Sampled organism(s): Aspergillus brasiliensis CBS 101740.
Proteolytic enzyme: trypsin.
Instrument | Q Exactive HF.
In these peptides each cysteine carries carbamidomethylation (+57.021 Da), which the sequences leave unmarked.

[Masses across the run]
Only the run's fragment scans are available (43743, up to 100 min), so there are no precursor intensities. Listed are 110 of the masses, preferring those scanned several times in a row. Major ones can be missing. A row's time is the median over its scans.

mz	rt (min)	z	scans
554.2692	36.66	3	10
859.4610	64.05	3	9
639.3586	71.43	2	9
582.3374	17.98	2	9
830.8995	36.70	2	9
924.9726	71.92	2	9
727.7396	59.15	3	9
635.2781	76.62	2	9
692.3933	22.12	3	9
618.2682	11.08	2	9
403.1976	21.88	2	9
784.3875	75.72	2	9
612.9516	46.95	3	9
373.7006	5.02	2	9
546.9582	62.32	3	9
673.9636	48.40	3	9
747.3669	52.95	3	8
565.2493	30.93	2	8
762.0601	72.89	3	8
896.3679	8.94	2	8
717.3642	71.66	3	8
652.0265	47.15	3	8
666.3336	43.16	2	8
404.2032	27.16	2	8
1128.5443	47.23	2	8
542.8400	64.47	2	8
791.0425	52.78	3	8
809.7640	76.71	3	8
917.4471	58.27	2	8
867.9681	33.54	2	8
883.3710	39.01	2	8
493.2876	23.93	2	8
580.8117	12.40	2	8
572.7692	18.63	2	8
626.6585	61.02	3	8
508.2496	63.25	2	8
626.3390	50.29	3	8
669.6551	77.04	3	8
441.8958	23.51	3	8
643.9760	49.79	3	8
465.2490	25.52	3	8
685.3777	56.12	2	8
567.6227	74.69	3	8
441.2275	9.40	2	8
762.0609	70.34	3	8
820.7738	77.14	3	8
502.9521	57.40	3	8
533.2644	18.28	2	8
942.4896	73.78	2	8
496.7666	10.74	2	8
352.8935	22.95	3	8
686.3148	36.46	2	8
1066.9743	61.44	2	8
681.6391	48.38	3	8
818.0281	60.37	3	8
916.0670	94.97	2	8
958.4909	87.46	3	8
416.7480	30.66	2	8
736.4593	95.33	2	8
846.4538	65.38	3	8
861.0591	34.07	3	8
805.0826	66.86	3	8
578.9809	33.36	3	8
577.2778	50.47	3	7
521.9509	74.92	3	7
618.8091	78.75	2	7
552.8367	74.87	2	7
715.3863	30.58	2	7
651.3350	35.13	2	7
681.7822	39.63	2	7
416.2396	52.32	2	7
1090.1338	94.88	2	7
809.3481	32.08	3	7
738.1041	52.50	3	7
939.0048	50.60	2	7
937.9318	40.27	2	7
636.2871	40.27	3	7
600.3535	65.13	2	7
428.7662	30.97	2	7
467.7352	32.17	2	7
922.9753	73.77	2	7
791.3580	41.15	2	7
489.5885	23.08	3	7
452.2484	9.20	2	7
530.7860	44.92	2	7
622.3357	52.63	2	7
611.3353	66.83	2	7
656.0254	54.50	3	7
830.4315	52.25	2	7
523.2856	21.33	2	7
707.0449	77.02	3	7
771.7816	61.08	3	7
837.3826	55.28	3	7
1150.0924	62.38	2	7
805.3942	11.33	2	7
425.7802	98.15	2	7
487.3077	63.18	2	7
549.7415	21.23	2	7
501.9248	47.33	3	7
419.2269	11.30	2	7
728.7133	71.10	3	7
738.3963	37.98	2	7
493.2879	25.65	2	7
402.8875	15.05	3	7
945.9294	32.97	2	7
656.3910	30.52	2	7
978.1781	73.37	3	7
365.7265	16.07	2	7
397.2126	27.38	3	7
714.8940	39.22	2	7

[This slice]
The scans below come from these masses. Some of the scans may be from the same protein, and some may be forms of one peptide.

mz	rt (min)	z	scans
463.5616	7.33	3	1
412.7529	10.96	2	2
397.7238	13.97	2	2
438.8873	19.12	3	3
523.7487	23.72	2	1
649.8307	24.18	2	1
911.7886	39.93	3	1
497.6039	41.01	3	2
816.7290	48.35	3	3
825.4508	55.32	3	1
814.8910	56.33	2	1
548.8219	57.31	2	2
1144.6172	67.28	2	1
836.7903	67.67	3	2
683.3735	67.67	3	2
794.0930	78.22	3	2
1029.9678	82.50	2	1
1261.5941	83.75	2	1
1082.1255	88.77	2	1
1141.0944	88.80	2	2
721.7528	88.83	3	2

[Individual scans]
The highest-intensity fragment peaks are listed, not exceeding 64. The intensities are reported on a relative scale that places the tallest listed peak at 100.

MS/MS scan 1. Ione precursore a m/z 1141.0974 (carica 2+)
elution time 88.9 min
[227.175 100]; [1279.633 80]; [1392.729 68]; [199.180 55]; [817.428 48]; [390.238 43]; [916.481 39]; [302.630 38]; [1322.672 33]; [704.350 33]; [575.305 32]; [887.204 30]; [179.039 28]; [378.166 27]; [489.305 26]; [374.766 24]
Peptide: LIYVDDGILSFEVLEVVDDK - fairly confident
From: Pyruvate kinase (ASPBRDRAFT_29814, A0A1L9UMT3)
What each peak is: y5 575.305 | y6 704.350 | y7 817.428 | y8 916.481 | y11 1279.633 | y12 1392.729 | b2 227.175 | b3 390.238 | b4 489.305 | a2 199.180 | int(YVD) 378.166

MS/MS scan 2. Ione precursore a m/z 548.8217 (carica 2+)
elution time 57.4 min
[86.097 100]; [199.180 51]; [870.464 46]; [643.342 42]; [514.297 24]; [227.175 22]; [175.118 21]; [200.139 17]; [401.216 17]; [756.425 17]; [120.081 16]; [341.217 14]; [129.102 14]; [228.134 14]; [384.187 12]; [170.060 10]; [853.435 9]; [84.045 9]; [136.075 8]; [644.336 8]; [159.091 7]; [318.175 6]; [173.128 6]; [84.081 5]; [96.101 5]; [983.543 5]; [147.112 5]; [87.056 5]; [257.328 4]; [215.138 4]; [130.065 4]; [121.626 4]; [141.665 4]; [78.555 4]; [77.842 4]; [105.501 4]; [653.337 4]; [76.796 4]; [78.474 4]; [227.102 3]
Peptide: LLNIEIPER - confident
From: NADH-quinone oxidoreductase subunit D domain-containing protein (ASPBRDRAFT_116210, A0A1L9UXA8)
What each peak is: y1 175.118 | y3 401.216 | y4 514.297 | y5 643.342 | y6 756.425 | y7 870.464 | y8 983.543 | b2 227.175 | b3 341.217 | y3-NH3 384.187 | y7-NH3 853.435 | a2 199.180 | int(LN-CO) 200.139 | int(PE) 227.102 | int(LN) 228.134 | imm(E-H2O) 84.045 | imm(L/I) 86.097 | imm(N) 87.056

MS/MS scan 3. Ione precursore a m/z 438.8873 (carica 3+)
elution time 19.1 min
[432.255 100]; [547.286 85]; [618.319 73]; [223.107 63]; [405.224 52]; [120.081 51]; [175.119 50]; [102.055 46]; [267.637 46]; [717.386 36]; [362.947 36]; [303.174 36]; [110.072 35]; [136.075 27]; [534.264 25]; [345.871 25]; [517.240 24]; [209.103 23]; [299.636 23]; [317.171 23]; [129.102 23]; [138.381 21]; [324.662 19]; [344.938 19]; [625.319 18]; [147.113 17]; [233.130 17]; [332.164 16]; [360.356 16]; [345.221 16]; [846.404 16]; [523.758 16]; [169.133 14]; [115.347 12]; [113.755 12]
Peptide: M(+15.99)LAHEVADSGLR - confident
From: Uncharacterized protein (ASPBRDRAFT_137436, A0A1L9U4Y3)
What each peak is: y1 175.119 | y3 345.221 | y4 432.255 | y5 547.286 | y6 618.319 | y7 717.386 | b3 332.164 | b5++ 299.636 | b4-CH4SO 405.224 | b5-CH4SO 534.264 | a2 233.130 | imm(E) 102.055 | imm(H) 110.072

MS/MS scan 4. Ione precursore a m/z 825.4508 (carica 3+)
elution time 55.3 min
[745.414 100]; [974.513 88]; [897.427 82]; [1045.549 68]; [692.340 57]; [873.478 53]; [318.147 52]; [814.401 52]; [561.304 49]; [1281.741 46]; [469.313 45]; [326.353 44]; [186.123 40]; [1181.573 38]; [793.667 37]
Peptide: GKVALITGGGSGIGLM(+15.99)ATQALATNGAK selected as M+1 - fairly confident
From: Uncharacterized protein (ASPBRDRAFT_137436, A0A1L9U4Y3)
What each peak is: y6 561.304 | y8 745.414 | y9 873.478 | y10 974.513 | y11 1045.549 | b2 186.123 | b5 469.313 | b15 1281.741 | int(GLM(+15.99)) 318.147

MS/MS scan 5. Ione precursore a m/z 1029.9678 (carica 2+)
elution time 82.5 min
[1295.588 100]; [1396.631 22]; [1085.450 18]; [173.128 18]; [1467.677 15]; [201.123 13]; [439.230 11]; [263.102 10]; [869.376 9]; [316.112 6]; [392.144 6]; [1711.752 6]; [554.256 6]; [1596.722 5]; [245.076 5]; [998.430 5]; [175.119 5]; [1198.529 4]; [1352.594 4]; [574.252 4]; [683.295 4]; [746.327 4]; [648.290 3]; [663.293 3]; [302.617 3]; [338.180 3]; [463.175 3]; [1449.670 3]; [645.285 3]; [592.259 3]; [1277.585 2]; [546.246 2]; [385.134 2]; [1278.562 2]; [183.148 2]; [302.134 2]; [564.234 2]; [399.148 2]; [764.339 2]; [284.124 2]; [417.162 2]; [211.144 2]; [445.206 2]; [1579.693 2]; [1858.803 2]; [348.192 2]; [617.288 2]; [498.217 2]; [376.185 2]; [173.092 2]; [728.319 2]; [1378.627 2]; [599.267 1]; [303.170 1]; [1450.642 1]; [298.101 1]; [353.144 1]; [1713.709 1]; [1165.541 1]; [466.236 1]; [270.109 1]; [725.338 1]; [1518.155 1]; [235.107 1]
Peptide: SLFDEATPISEWEDTYR - confident
From: Uncharacterized protein (ASPBRDRAFT_137436, A0A1L9U4Y3)
What each peak is: y1 175.119 | y2 338.180 | y3 439.230 | y4 554.256 | y5 683.295 | y6 869.376 | y7 998.430 | y8 1085.450 | y9 1198.529 | y10 1295.588 | y10++ 648.290 | y11 1396.631 | y12 1467.677 | y13 1596.722 | y14 1711.752 | y15 1858.803 | b2 201.123 | b3 348.192 | b5 592.259 | b6 663.293 | b7 764.339 | y10-H2O 1277.585 | y10-NH3 1278.562 | y11-H2O 1378.627 | y12-H2O 1449.670 | y12-NH3 1450.642 | y12-H2O++ 725.338 | y13-NH3 1579.693 | b4-H2O 445.206 | b5-H2O 574.252 | b6-H2O 645.285 | b7-H2O 746.327 | a2 173.128 | int(AT) 173.092 | int(PI-CO) 183.148 | int(PI) 211.144 | int(FD-CO) 235.107 | int(DE) 245.076 | int(FD) 263.102 | int(EAT-H2O) 284.124 | int(DEA-H2O) 298.101 | int(EAT) 302.134 | int(DEA) 316.112 | int(LFD) 376.185 | int(FDE) 392.144 | int(DEAT) 417.162

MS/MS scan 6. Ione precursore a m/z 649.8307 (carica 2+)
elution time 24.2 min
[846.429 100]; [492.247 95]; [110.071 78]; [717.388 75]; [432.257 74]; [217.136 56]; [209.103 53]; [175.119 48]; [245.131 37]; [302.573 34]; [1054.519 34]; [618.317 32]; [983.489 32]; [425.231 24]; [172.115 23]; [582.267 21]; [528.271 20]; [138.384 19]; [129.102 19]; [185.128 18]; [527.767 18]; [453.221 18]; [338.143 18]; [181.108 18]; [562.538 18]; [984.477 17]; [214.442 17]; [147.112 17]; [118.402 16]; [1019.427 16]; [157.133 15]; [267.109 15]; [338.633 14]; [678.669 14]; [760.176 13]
Compared with scan 3, the neutral mass is about 15.99 Da lighter. The peaks in common include scan 3's y1, y4, y6 and y7.
Peptide: MLAHEVADSGLR - confident
From: Uncharacterized protein (ASPBRDRAFT_137436, A0A1L9U4Y3)
What each peak is: y1 175.119 | y4 432.257 | y6 618.317 | y7 717.388 | y8 846.429 | y9 983.489 | y9++ 492.247 | y10 1054.519 | y10++ 527.767 | b2 245.131 | b4 453.221 | b5 582.267 | a2 217.136 | a4 425.231 | int(LA-CO) 157.133 | int(AH-CO) 181.108 | int(LA) 185.128 | int(AH) 209.103 | int(HE) 267.109 | int(AHE) 338.143 | imm(H) 110.071 | y10++ iso1 528.271

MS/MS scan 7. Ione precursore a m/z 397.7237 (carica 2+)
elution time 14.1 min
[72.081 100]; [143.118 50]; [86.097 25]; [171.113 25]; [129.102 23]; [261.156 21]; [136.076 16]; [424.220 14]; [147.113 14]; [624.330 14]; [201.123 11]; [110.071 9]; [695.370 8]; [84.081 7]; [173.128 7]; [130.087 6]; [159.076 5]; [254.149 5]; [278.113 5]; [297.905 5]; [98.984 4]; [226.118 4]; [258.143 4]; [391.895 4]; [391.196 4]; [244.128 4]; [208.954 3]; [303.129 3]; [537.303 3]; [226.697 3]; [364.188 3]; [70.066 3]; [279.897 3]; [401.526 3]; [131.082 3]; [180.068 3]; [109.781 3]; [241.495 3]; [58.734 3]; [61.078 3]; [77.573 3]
Peptide: VASLYNK - confident
From: Uncharacterized protein (ASPBRDRAFT_137436, A0A1L9U4Y3)
What each peak is: y1 147.113 | y2 261.156 | y3 424.220 | y4 537.303 | y5 624.330 | y6 695.370 | b2 171.113 | b3 258.143 | y1-H2O 129.102 | y1-NH3 130.087 | y2-NH3 244.128 | a2 143.118 | int(AS-CO) 131.082 | int(AS) 159.076 | int(SL-CO) 173.128 | int(SL) 201.123 | int(YN) 278.113 | int(SLY) 364.188 | int(LYN) 391.196 | imm(V) 72.081 | imm(K-NH3) 84.081 | imm(L/I) 86.097 | imm(Y) 136.076

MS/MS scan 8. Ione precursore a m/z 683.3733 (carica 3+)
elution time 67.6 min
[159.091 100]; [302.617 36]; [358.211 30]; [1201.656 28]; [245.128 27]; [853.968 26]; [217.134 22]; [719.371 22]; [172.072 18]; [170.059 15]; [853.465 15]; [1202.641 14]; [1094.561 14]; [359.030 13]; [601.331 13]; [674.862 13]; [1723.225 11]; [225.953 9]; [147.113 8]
Peptide: GVWPFLFPEKKPDFNVK - fairly confident
From: Pyruvate kinase (ASPBRDRAFT_29814, A0A1L9UMT3)
What each peak is: y1 147.113 | y6 719.371 | y11++ 674.862 | y14++ 853.465 | b10 1201.656 | b10++ 601.331 | int(PF-CO) 217.134 | int(PF) 245.128 | int(PFL) 358.211 | imm(W) 159.091 | y14++ iso1 853.968

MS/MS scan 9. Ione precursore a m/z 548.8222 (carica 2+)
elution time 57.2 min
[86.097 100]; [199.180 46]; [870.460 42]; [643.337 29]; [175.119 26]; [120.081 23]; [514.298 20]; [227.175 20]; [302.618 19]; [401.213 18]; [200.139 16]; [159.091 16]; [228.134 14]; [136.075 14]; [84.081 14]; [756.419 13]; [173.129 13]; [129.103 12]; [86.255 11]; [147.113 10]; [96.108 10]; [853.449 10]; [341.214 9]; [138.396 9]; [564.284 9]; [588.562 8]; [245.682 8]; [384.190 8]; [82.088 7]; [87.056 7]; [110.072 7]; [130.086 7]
The same precursor as scan 2 and at about the same time. Recurring here: that scan's b2, b3, y1, y3, y4, y5, y6 and y7.
Peptide: LLNIEIPER - confident
From: NADH-quinone oxidoreductase subunit D domain-containing protein (ASPBRDRAFT_116210, A0A1L9UXA8)
What each peak is: y1 175.119 | y3 401.213 | y4 514.298 | y5 643.337 | y6 756.419 | y7 870.460 | b2 227.175 | b3 341.214 | y3-NH3 384.190 | y7-NH3 853.449 | a2 199.180 | int(LN-CO) 200.139 | int(LN) 228.134 | imm(L/I) 86.097 | imm(N) 87.056

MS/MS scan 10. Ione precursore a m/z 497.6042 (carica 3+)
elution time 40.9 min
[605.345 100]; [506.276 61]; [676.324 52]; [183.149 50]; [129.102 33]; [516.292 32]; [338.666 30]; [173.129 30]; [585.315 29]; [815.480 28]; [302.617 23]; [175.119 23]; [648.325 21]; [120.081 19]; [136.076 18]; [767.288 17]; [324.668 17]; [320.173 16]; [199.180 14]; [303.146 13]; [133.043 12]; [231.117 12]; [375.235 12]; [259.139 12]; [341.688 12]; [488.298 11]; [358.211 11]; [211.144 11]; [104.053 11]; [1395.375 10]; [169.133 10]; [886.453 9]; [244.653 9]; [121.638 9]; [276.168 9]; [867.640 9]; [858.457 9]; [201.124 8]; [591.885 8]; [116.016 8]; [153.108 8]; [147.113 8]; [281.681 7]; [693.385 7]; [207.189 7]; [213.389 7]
Peptide: YRPVCPIVMVTR - confident
From: Pyruvate kinase (ASPBRDRAFT_29814, A0A1L9UMT3)
What each peak is: y1 175.119 | y2 276.168 | y3 375.235 | y4 506.276 | y5 605.345 | y7 815.480 | b2 320.173 | b4 516.292 | b5 676.324 | b5++ 338.666 | b7 886.453 | y2-NH3 259.139 | y3-NH3 358.211 | b2-NH3 303.146 | a4 488.298 | a5 648.325 | int(VT-CO) 173.129 | int(PI-CO) 183.149 | int(VT) 201.124 | int(PI) 211.144 | int(VM) 231.117 | imm(M) 104.053 | imm(C(cam)) 133.043 | imm(Y) 136.076

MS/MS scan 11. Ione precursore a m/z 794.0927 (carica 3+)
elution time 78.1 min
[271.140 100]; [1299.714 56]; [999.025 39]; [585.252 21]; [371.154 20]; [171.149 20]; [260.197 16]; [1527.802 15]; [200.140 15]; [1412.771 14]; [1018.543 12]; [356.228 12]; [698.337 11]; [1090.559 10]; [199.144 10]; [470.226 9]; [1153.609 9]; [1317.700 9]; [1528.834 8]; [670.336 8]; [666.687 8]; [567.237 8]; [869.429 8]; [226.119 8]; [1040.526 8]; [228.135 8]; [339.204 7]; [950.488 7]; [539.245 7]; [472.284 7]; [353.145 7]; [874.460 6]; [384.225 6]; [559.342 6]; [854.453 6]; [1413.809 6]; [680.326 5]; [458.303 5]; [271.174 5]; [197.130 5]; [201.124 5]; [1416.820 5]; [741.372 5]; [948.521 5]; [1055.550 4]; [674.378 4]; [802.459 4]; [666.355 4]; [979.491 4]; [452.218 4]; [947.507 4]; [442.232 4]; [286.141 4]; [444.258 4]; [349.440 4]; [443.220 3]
Peptide: GVNLPGTDVDLPALSEKDIADLK - fairly confident
From: Pyruvate kinase (ASPBRDRAFT_29814, A0A1L9UMT3)
What each peak is: y2 260.197 | y5 559.342 | y6 674.378 | y7 802.459 | y9 1018.543 | y12 1299.714 | y14 1527.802 | y18++ 950.488 | y19++ 999.025 | y20++ 1055.550 | b3 271.140 | b4 384.225 | y5-H2O++ 271.174 | y22-NH3++ 1153.609 | a4 356.228 | int(NL-CO) 200.140 | int(LS) 201.124 | int(NL) 228.135 | int(PGTD) 371.154 | int(PGTDV) 470.226 | int(PGTDVD) 585.252

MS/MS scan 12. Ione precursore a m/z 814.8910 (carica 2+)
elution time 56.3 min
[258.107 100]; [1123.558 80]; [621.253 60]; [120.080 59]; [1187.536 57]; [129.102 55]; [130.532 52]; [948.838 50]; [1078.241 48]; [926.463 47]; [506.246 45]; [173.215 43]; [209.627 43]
Peptide: AADALNM(+15.99)SFTGVM(+15.99)LR - tentative
From: NADH-quinone oxidoreductase subunit D domain-containing protein (ASPBRDRAFT_116210, A0A1L9UXA8), if the peptide is right
What each peak is: y8 926.463 | y10 1187.536 | b3 258.107 | y10-CH4SO 1123.558 | imm(F) 120.080

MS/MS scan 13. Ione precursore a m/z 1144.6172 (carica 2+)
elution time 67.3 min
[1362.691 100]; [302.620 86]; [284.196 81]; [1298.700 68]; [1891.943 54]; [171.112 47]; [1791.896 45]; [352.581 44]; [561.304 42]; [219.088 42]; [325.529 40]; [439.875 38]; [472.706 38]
Peptide: VALITGGGSGIGLM(+15.99)ATQALATNGAK - tentative
From: Uncharacterized protein (ASPBRDRAFT_137436, A0A1L9U4Y3), if the peptide is right
What each peak is: y6 561.304 | y14 1362.691 | y21 1891.943 | b2 171.112 | b3 284.196 | y14-CH4SO 1298.700

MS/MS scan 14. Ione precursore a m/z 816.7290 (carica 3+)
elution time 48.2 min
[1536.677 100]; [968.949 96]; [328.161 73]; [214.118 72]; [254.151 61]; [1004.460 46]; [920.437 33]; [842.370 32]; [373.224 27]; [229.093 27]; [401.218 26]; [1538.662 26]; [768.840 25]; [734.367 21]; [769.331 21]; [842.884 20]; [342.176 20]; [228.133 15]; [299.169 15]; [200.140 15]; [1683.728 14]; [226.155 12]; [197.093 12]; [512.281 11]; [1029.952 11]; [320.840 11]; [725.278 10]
Peptide: VNNIAPGVFPSEMTAGESDEKQK - fairly confident
From: Uncharacterized protein (ASPBRDRAFT_137436, A0A1L9U4Y3)
What each peak is: y6 734.367 | y8 920.437 | y14 1536.677 | y14++ 768.840 | y15 1683.728 | y15++ 842.370 | y18++ 968.949 | y19++ 1004.460 | b2 214.118 | b3 328.161 | b5 512.281 | b2-NH3 197.093 | int(NI-CO) 200.140 | int(NI) 228.133 | int(NN) 229.093 | int(PGV) 254.151 | int(NIA) 299.169 | int(NNI) 342.176 | int(PGVF) 401.218

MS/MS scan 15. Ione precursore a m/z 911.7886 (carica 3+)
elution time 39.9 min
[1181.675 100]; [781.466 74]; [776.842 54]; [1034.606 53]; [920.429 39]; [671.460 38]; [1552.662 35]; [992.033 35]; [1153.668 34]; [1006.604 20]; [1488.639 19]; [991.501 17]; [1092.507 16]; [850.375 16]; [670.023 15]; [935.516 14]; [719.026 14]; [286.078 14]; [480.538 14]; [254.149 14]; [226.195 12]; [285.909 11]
Peptide: IRVNNIAPGVFPSEM(+15.99)TAGESDEKQK - tentative
From: Uncharacterized protein (ASPBRDRAFT_137436, A0A1L9U4Y3), if the peptide is right
What each peak is: y8 920.429 | y10 1092.507 | y14 1552.662 | y14++ 776.842 | y15++ 850.375 | b7 781.466 | b10 1034.606 | b11 1181.675 | int(PGV) 254.149

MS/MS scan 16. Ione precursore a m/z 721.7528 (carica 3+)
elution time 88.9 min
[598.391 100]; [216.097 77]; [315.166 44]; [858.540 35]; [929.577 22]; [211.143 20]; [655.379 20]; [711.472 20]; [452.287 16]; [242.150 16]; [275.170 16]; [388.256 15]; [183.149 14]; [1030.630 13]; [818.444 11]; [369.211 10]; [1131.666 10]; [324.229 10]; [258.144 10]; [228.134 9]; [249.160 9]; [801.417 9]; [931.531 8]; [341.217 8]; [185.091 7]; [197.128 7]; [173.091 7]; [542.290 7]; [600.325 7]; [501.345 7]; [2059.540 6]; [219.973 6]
Peptide: TNVVQLYLTTTAFLPLLQK - confident
From: Uncharacterized protein (ASPBRDRAFT_137436, A0A1L9U4Y3)
What each peak is: y2 275.170 | y3 388.256 | y4 501.345 | y5 598.391 | y6 711.472 | y7 858.540 | y8 929.577 | y9 1030.630 | y10 1131.666 | b2 216.097 | b3 315.166 | b5 542.290 | b6 655.379 | b7 818.444 | b8 931.531 | y2-NH3 258.144 | b7-NH3 801.417 | int(TA) 173.091 | int(LP-CO) 183.149 | int(LP) 211.143 | int(VQ) 228.134 | int(QL) 242.150 | int(LPL) 324.229 | int(VQL) 341.217 | int(PLLQ) 452.287

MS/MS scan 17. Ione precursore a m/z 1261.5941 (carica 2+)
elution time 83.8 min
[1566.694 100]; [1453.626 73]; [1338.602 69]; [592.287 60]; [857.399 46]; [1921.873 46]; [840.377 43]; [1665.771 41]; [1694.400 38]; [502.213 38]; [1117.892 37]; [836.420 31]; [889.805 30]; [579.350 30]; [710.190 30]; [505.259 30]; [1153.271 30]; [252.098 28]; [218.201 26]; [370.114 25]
Peptide: AEVSDVANAVLDGADCVMLSGETAK - fairly confident
From: Pyruvate kinase (ASPBRDRAFT_29814, A0A1L9UMT3)
What each peak is: y5 505.259 | y6 592.287 | y8 836.420 | y13 1338.602 | y14 1453.626 | y15 1566.694 | y16 1665.771 | y19 1921.873 | b5 502.213 | b9 857.399 | b9-NH3 840.377

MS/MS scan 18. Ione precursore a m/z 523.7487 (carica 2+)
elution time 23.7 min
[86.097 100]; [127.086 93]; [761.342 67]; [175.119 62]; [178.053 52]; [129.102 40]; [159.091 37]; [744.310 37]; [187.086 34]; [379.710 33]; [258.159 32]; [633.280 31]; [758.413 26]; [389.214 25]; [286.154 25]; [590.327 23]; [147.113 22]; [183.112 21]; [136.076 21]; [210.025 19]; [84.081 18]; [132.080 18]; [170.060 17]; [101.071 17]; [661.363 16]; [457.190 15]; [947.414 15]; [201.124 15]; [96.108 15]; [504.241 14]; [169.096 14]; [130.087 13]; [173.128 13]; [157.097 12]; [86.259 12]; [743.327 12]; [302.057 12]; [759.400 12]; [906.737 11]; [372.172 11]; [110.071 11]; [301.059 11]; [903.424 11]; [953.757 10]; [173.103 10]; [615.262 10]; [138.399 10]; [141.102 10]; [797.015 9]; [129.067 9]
Peptide: VWQEDVDR - confident
From: Pyruvate kinase (ASPBRDRAFT_29814, A0A1L9UMT3)
What each peak is: y1 175.119 | y3 389.214 | y4 504.241 | y5 633.280 | y6 761.342 | y7 947.414 | b2 286.154 | y6-H2O 743.327 | y6-NH3 744.310 | y6-H2O++ 372.172 | a2 258.159 | imm(Q) 101.071 | imm(W) 159.091

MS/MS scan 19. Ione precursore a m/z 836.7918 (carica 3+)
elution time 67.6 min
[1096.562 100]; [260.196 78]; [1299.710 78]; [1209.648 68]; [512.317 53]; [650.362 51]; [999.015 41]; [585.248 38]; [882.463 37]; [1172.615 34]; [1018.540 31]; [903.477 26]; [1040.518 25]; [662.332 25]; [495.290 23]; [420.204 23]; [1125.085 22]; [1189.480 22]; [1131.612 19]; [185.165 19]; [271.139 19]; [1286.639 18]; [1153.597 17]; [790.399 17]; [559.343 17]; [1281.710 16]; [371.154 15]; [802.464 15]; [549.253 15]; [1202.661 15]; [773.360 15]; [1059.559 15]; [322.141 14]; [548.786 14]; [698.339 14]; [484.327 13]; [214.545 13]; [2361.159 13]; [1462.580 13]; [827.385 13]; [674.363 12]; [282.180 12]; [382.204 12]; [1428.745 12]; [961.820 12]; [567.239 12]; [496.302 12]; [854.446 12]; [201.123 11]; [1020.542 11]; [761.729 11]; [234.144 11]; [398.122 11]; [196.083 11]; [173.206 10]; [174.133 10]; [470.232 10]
Against scan 11, the neutral mass is about 128.10 Da heavier. Recurring here: that scan's y2, y5, y6, y7, y9, y12 and y19++. Moved by the same mass: that scan's b4 to 512.317 (b5 here).
Peptide: KGVNLPGTDVDLPALSEKDIADLK - fairly confident
From: Pyruvate kinase (ASPBRDRAFT_29814, A0A1L9UMT3)
What each peak is: y2 260.196 | y5 559.343 | y6 674.363 | y7 802.464 | y9 1018.540 | y10 1131.612 | y11 1202.661 | y12 1299.710 | y12++ 650.362 | y19++ 999.015 | b5 512.317 | b9 882.463 | b11 1096.562 | b11++ 548.786 | b12 1209.648 | b22++ 1125.085 | y12-H2O 1281.710 | y22-NH3++ 1153.597 | b4-NH3 382.204 | b5-NH3 495.290 | b23-H2O++ 1172.615 | int(LS) 201.123 | int(GVN) 271.139 | int(LPA) 282.180 | int(PGTD) 371.154 | int(PGTDVD) 585.248

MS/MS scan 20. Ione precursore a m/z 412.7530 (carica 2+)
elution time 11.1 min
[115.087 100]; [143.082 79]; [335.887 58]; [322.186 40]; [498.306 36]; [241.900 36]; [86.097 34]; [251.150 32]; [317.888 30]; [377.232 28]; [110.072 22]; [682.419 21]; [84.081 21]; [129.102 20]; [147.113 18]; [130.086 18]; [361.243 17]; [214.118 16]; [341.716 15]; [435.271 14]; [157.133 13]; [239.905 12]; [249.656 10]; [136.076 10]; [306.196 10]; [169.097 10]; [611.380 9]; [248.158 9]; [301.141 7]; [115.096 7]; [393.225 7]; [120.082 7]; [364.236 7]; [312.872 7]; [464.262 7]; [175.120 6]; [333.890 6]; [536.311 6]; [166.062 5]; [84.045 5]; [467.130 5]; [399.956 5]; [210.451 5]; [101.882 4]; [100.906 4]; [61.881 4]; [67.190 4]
Peptide: AAAIHLTK - confident
From: Uncharacterized protein (ASPBRDRAFT_137436, A0A1L9U4Y3)
What each peak is: y1 147.113 | y2 248.158 | y3 361.243 | y4 498.306 | y4++ 249.656 | y5 611.380 | y5++ 306.196 | y6 682.419 | y6++ 341.716 | y7++ 377.232 | b2 143.082 | b3 214.118 | b5 464.262 | y1-H2O 129.102 | y1-NH3 130.086 | a2 115.087 | int(IH) 251.150 | int(AIH) 322.186 | int(IHL) 364.236 | int(AAIH) 393.225 | int(AIHL) 435.271 | imm(K-NH3) 84.081 | imm(L/I) 86.097 | imm(H) 110.072

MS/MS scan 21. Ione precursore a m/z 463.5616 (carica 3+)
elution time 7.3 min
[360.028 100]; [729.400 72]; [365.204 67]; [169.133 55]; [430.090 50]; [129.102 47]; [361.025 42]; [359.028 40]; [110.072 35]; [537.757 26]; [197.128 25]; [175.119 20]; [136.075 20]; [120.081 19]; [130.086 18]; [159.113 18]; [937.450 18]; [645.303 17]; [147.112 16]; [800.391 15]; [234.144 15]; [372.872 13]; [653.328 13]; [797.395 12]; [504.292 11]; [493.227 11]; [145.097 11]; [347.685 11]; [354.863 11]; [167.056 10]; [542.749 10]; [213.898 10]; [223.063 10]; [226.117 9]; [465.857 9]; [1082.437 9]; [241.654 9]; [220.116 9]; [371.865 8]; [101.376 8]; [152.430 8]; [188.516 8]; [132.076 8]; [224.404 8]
Peptide: VSQHHFAYNASK - confident
From: Uncharacterized protein (ASPBRDRAFT_137436, A0A1L9U4Y3)
What each peak is: y1 147.112 | y2 234.144 | y6 653.328 | y7 800.391 | y8 937.450 | y9++ 537.757 | y11++ 645.303 | b9++ 542.749 | y1-H2O 129.102 | y1-NH3 130.086 | a2 159.113 | int(HHFA) 493.227 | imm(H) 110.072 | imm(F) 120.081 | imm(Y) 136.075

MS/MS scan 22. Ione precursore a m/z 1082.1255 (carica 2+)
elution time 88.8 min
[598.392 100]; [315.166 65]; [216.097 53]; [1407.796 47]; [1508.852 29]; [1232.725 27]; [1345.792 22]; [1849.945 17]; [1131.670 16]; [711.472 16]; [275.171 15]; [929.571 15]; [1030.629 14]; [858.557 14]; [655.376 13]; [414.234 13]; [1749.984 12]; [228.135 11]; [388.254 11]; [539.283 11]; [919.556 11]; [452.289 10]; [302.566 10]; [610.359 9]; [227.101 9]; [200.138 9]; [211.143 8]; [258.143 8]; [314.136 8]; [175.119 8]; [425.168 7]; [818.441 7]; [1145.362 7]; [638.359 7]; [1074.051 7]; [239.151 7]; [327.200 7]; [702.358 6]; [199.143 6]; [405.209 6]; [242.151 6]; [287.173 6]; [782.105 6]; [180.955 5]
Same neutral mass as scan 16, in a different charge state and at about the same time. Recurring here: that scan's y2, y3, y5, y6, y7, y8, y9 and y10.
Peptide: TNVVQLYLTTTAFLPLLQK - confident
From: Uncharacterized protein (ASPBRDRAFT_137436, A0A1L9U4Y3)
What each peak is: y2 275.171 | y3 388.254 | y5 598.392 | y6 711.472 | y7 858.557 | y8 929.571 | y9 1030.629 | y10 1131.670 | y11 1232.725 | y12 1345.792 | y13 1508.852 | y15 1749.984 | b2 216.097 | b3 315.166 | b4 414.234 | b6 655.376 | b7 818.441 | y2-NH3 258.143 | b6-NH3 638.359 | a3 287.173 | int(VV) 199.143 | int(VQ-CO) 200.138 | int(LP) 211.143 | int(VQ) 228.135 | int(QL) 242.151 | int(VVQ) 327.200 | int(QLY) 405.209 | int(PLLQ) 452.289

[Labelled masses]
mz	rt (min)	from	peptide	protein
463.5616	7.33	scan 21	VSQHHFAYNASK	Uncharacterized protein (A0A1L9U4Y3)
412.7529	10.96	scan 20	AAAIHLTK	Uncharacterized protein (A0A1L9U4Y3)
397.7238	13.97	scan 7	VASLYNK	Uncharacterized protein (A0A1L9U4Y3)
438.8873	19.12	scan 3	M(+15.99)LAHEVADSGLR	Uncharacterized protein (A0A1L9U4Y3)
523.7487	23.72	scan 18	VWQEDVDR	Pyruvate kinase (A0A1L9UMT3)
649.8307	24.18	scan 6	MLAHEVADSGLR	Uncharacterized protein (A0A1L9U4Y3)
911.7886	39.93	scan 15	IRVNNIAPGVFPSEM(+15.99)TAGESDEKQK (uncertain)	Uncharacterized protein (A0A1L9U4Y3), if the peptide is right
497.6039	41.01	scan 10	YRPVCPIVMVTR	Pyruvate kinase (A0A1L9UMT3)
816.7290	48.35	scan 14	VNNIAPGVFPSEMTAGESDEKQK	Uncharacterized protein (A0A1L9U4Y3)
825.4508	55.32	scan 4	GKVALITGGGSGIGLM(+15.99)ATQALATNGAK selected as M+1	Uncharacterized protein (A0A1L9U4Y3)
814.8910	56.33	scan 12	AADALNM(+15.99)SFTGVM(+15.99)LR (uncertain)	NADH-quinone oxidoreductase subunit D domain-containing protein (A0A1L9UXA8), if the peptide is right
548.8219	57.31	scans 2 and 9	LLNIEIPER	NADH-quinone oxidoreductase subunit D domain-containing protein (A0A1L9UXA8)
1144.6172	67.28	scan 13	VALITGGGSGIGLM(+15.99)ATQALATNGAK (uncertain)	Uncharacterized protein (A0A1L9U4Y3), if the peptide is right
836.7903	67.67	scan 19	KGVNLPGTDVDLPALSEKDIADLK	Pyruvate kinase (A0A1L9UMT3)
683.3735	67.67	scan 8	GVWPFLFPEKKPDFNVK	Pyruvate kinase (A0A1L9UMT3)
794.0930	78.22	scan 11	GVNLPGTDVDLPALSEKDIADLK	Pyruvate kinase (A0A1L9UMT3)
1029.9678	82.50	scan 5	SLFDEATPISEWEDTYR	Uncharacterized protein (A0A1L9U4Y3)
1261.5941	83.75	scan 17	AEVSDVANAVLDGADCVMLSGETAK	Pyruvate kinase (A0A1L9UMT3)
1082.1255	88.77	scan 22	TNVVQLYLTTTAFLPLLQK	Uncharacterized protein (A0A1L9U4Y3)
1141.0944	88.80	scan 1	LIYVDDGILSFEVLEVVDDK	Pyruvate kinase (A0A1L9UMT3)
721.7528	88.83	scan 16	TNVVQLYLTTTAFLPLLQK	Uncharacterized protein (A0A1L9U4Y3)

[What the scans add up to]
- Scans 1, 8, 10, 11, 17, 18 and 19: 7 peptides of Pyruvate kinase (ASPBRDRAFT_29814, A0A1L9UMT3). These scans cover residues 156-175, 191-214, 327-351, 428-439 and 452-476 of its 526 residues.
- Scans 3, 4, 5, 6, 7, 14, 16, 20, 21 and 22: 8 peptides of Uncharacterized protein (ASPBRDRAFT_137436, A0A1L9U4Y3). These scans cover residues 19-45, 59-65, 125-160, 184-215 and 218-240 of its 294 residues. Scans 13 and 15 may belong here too.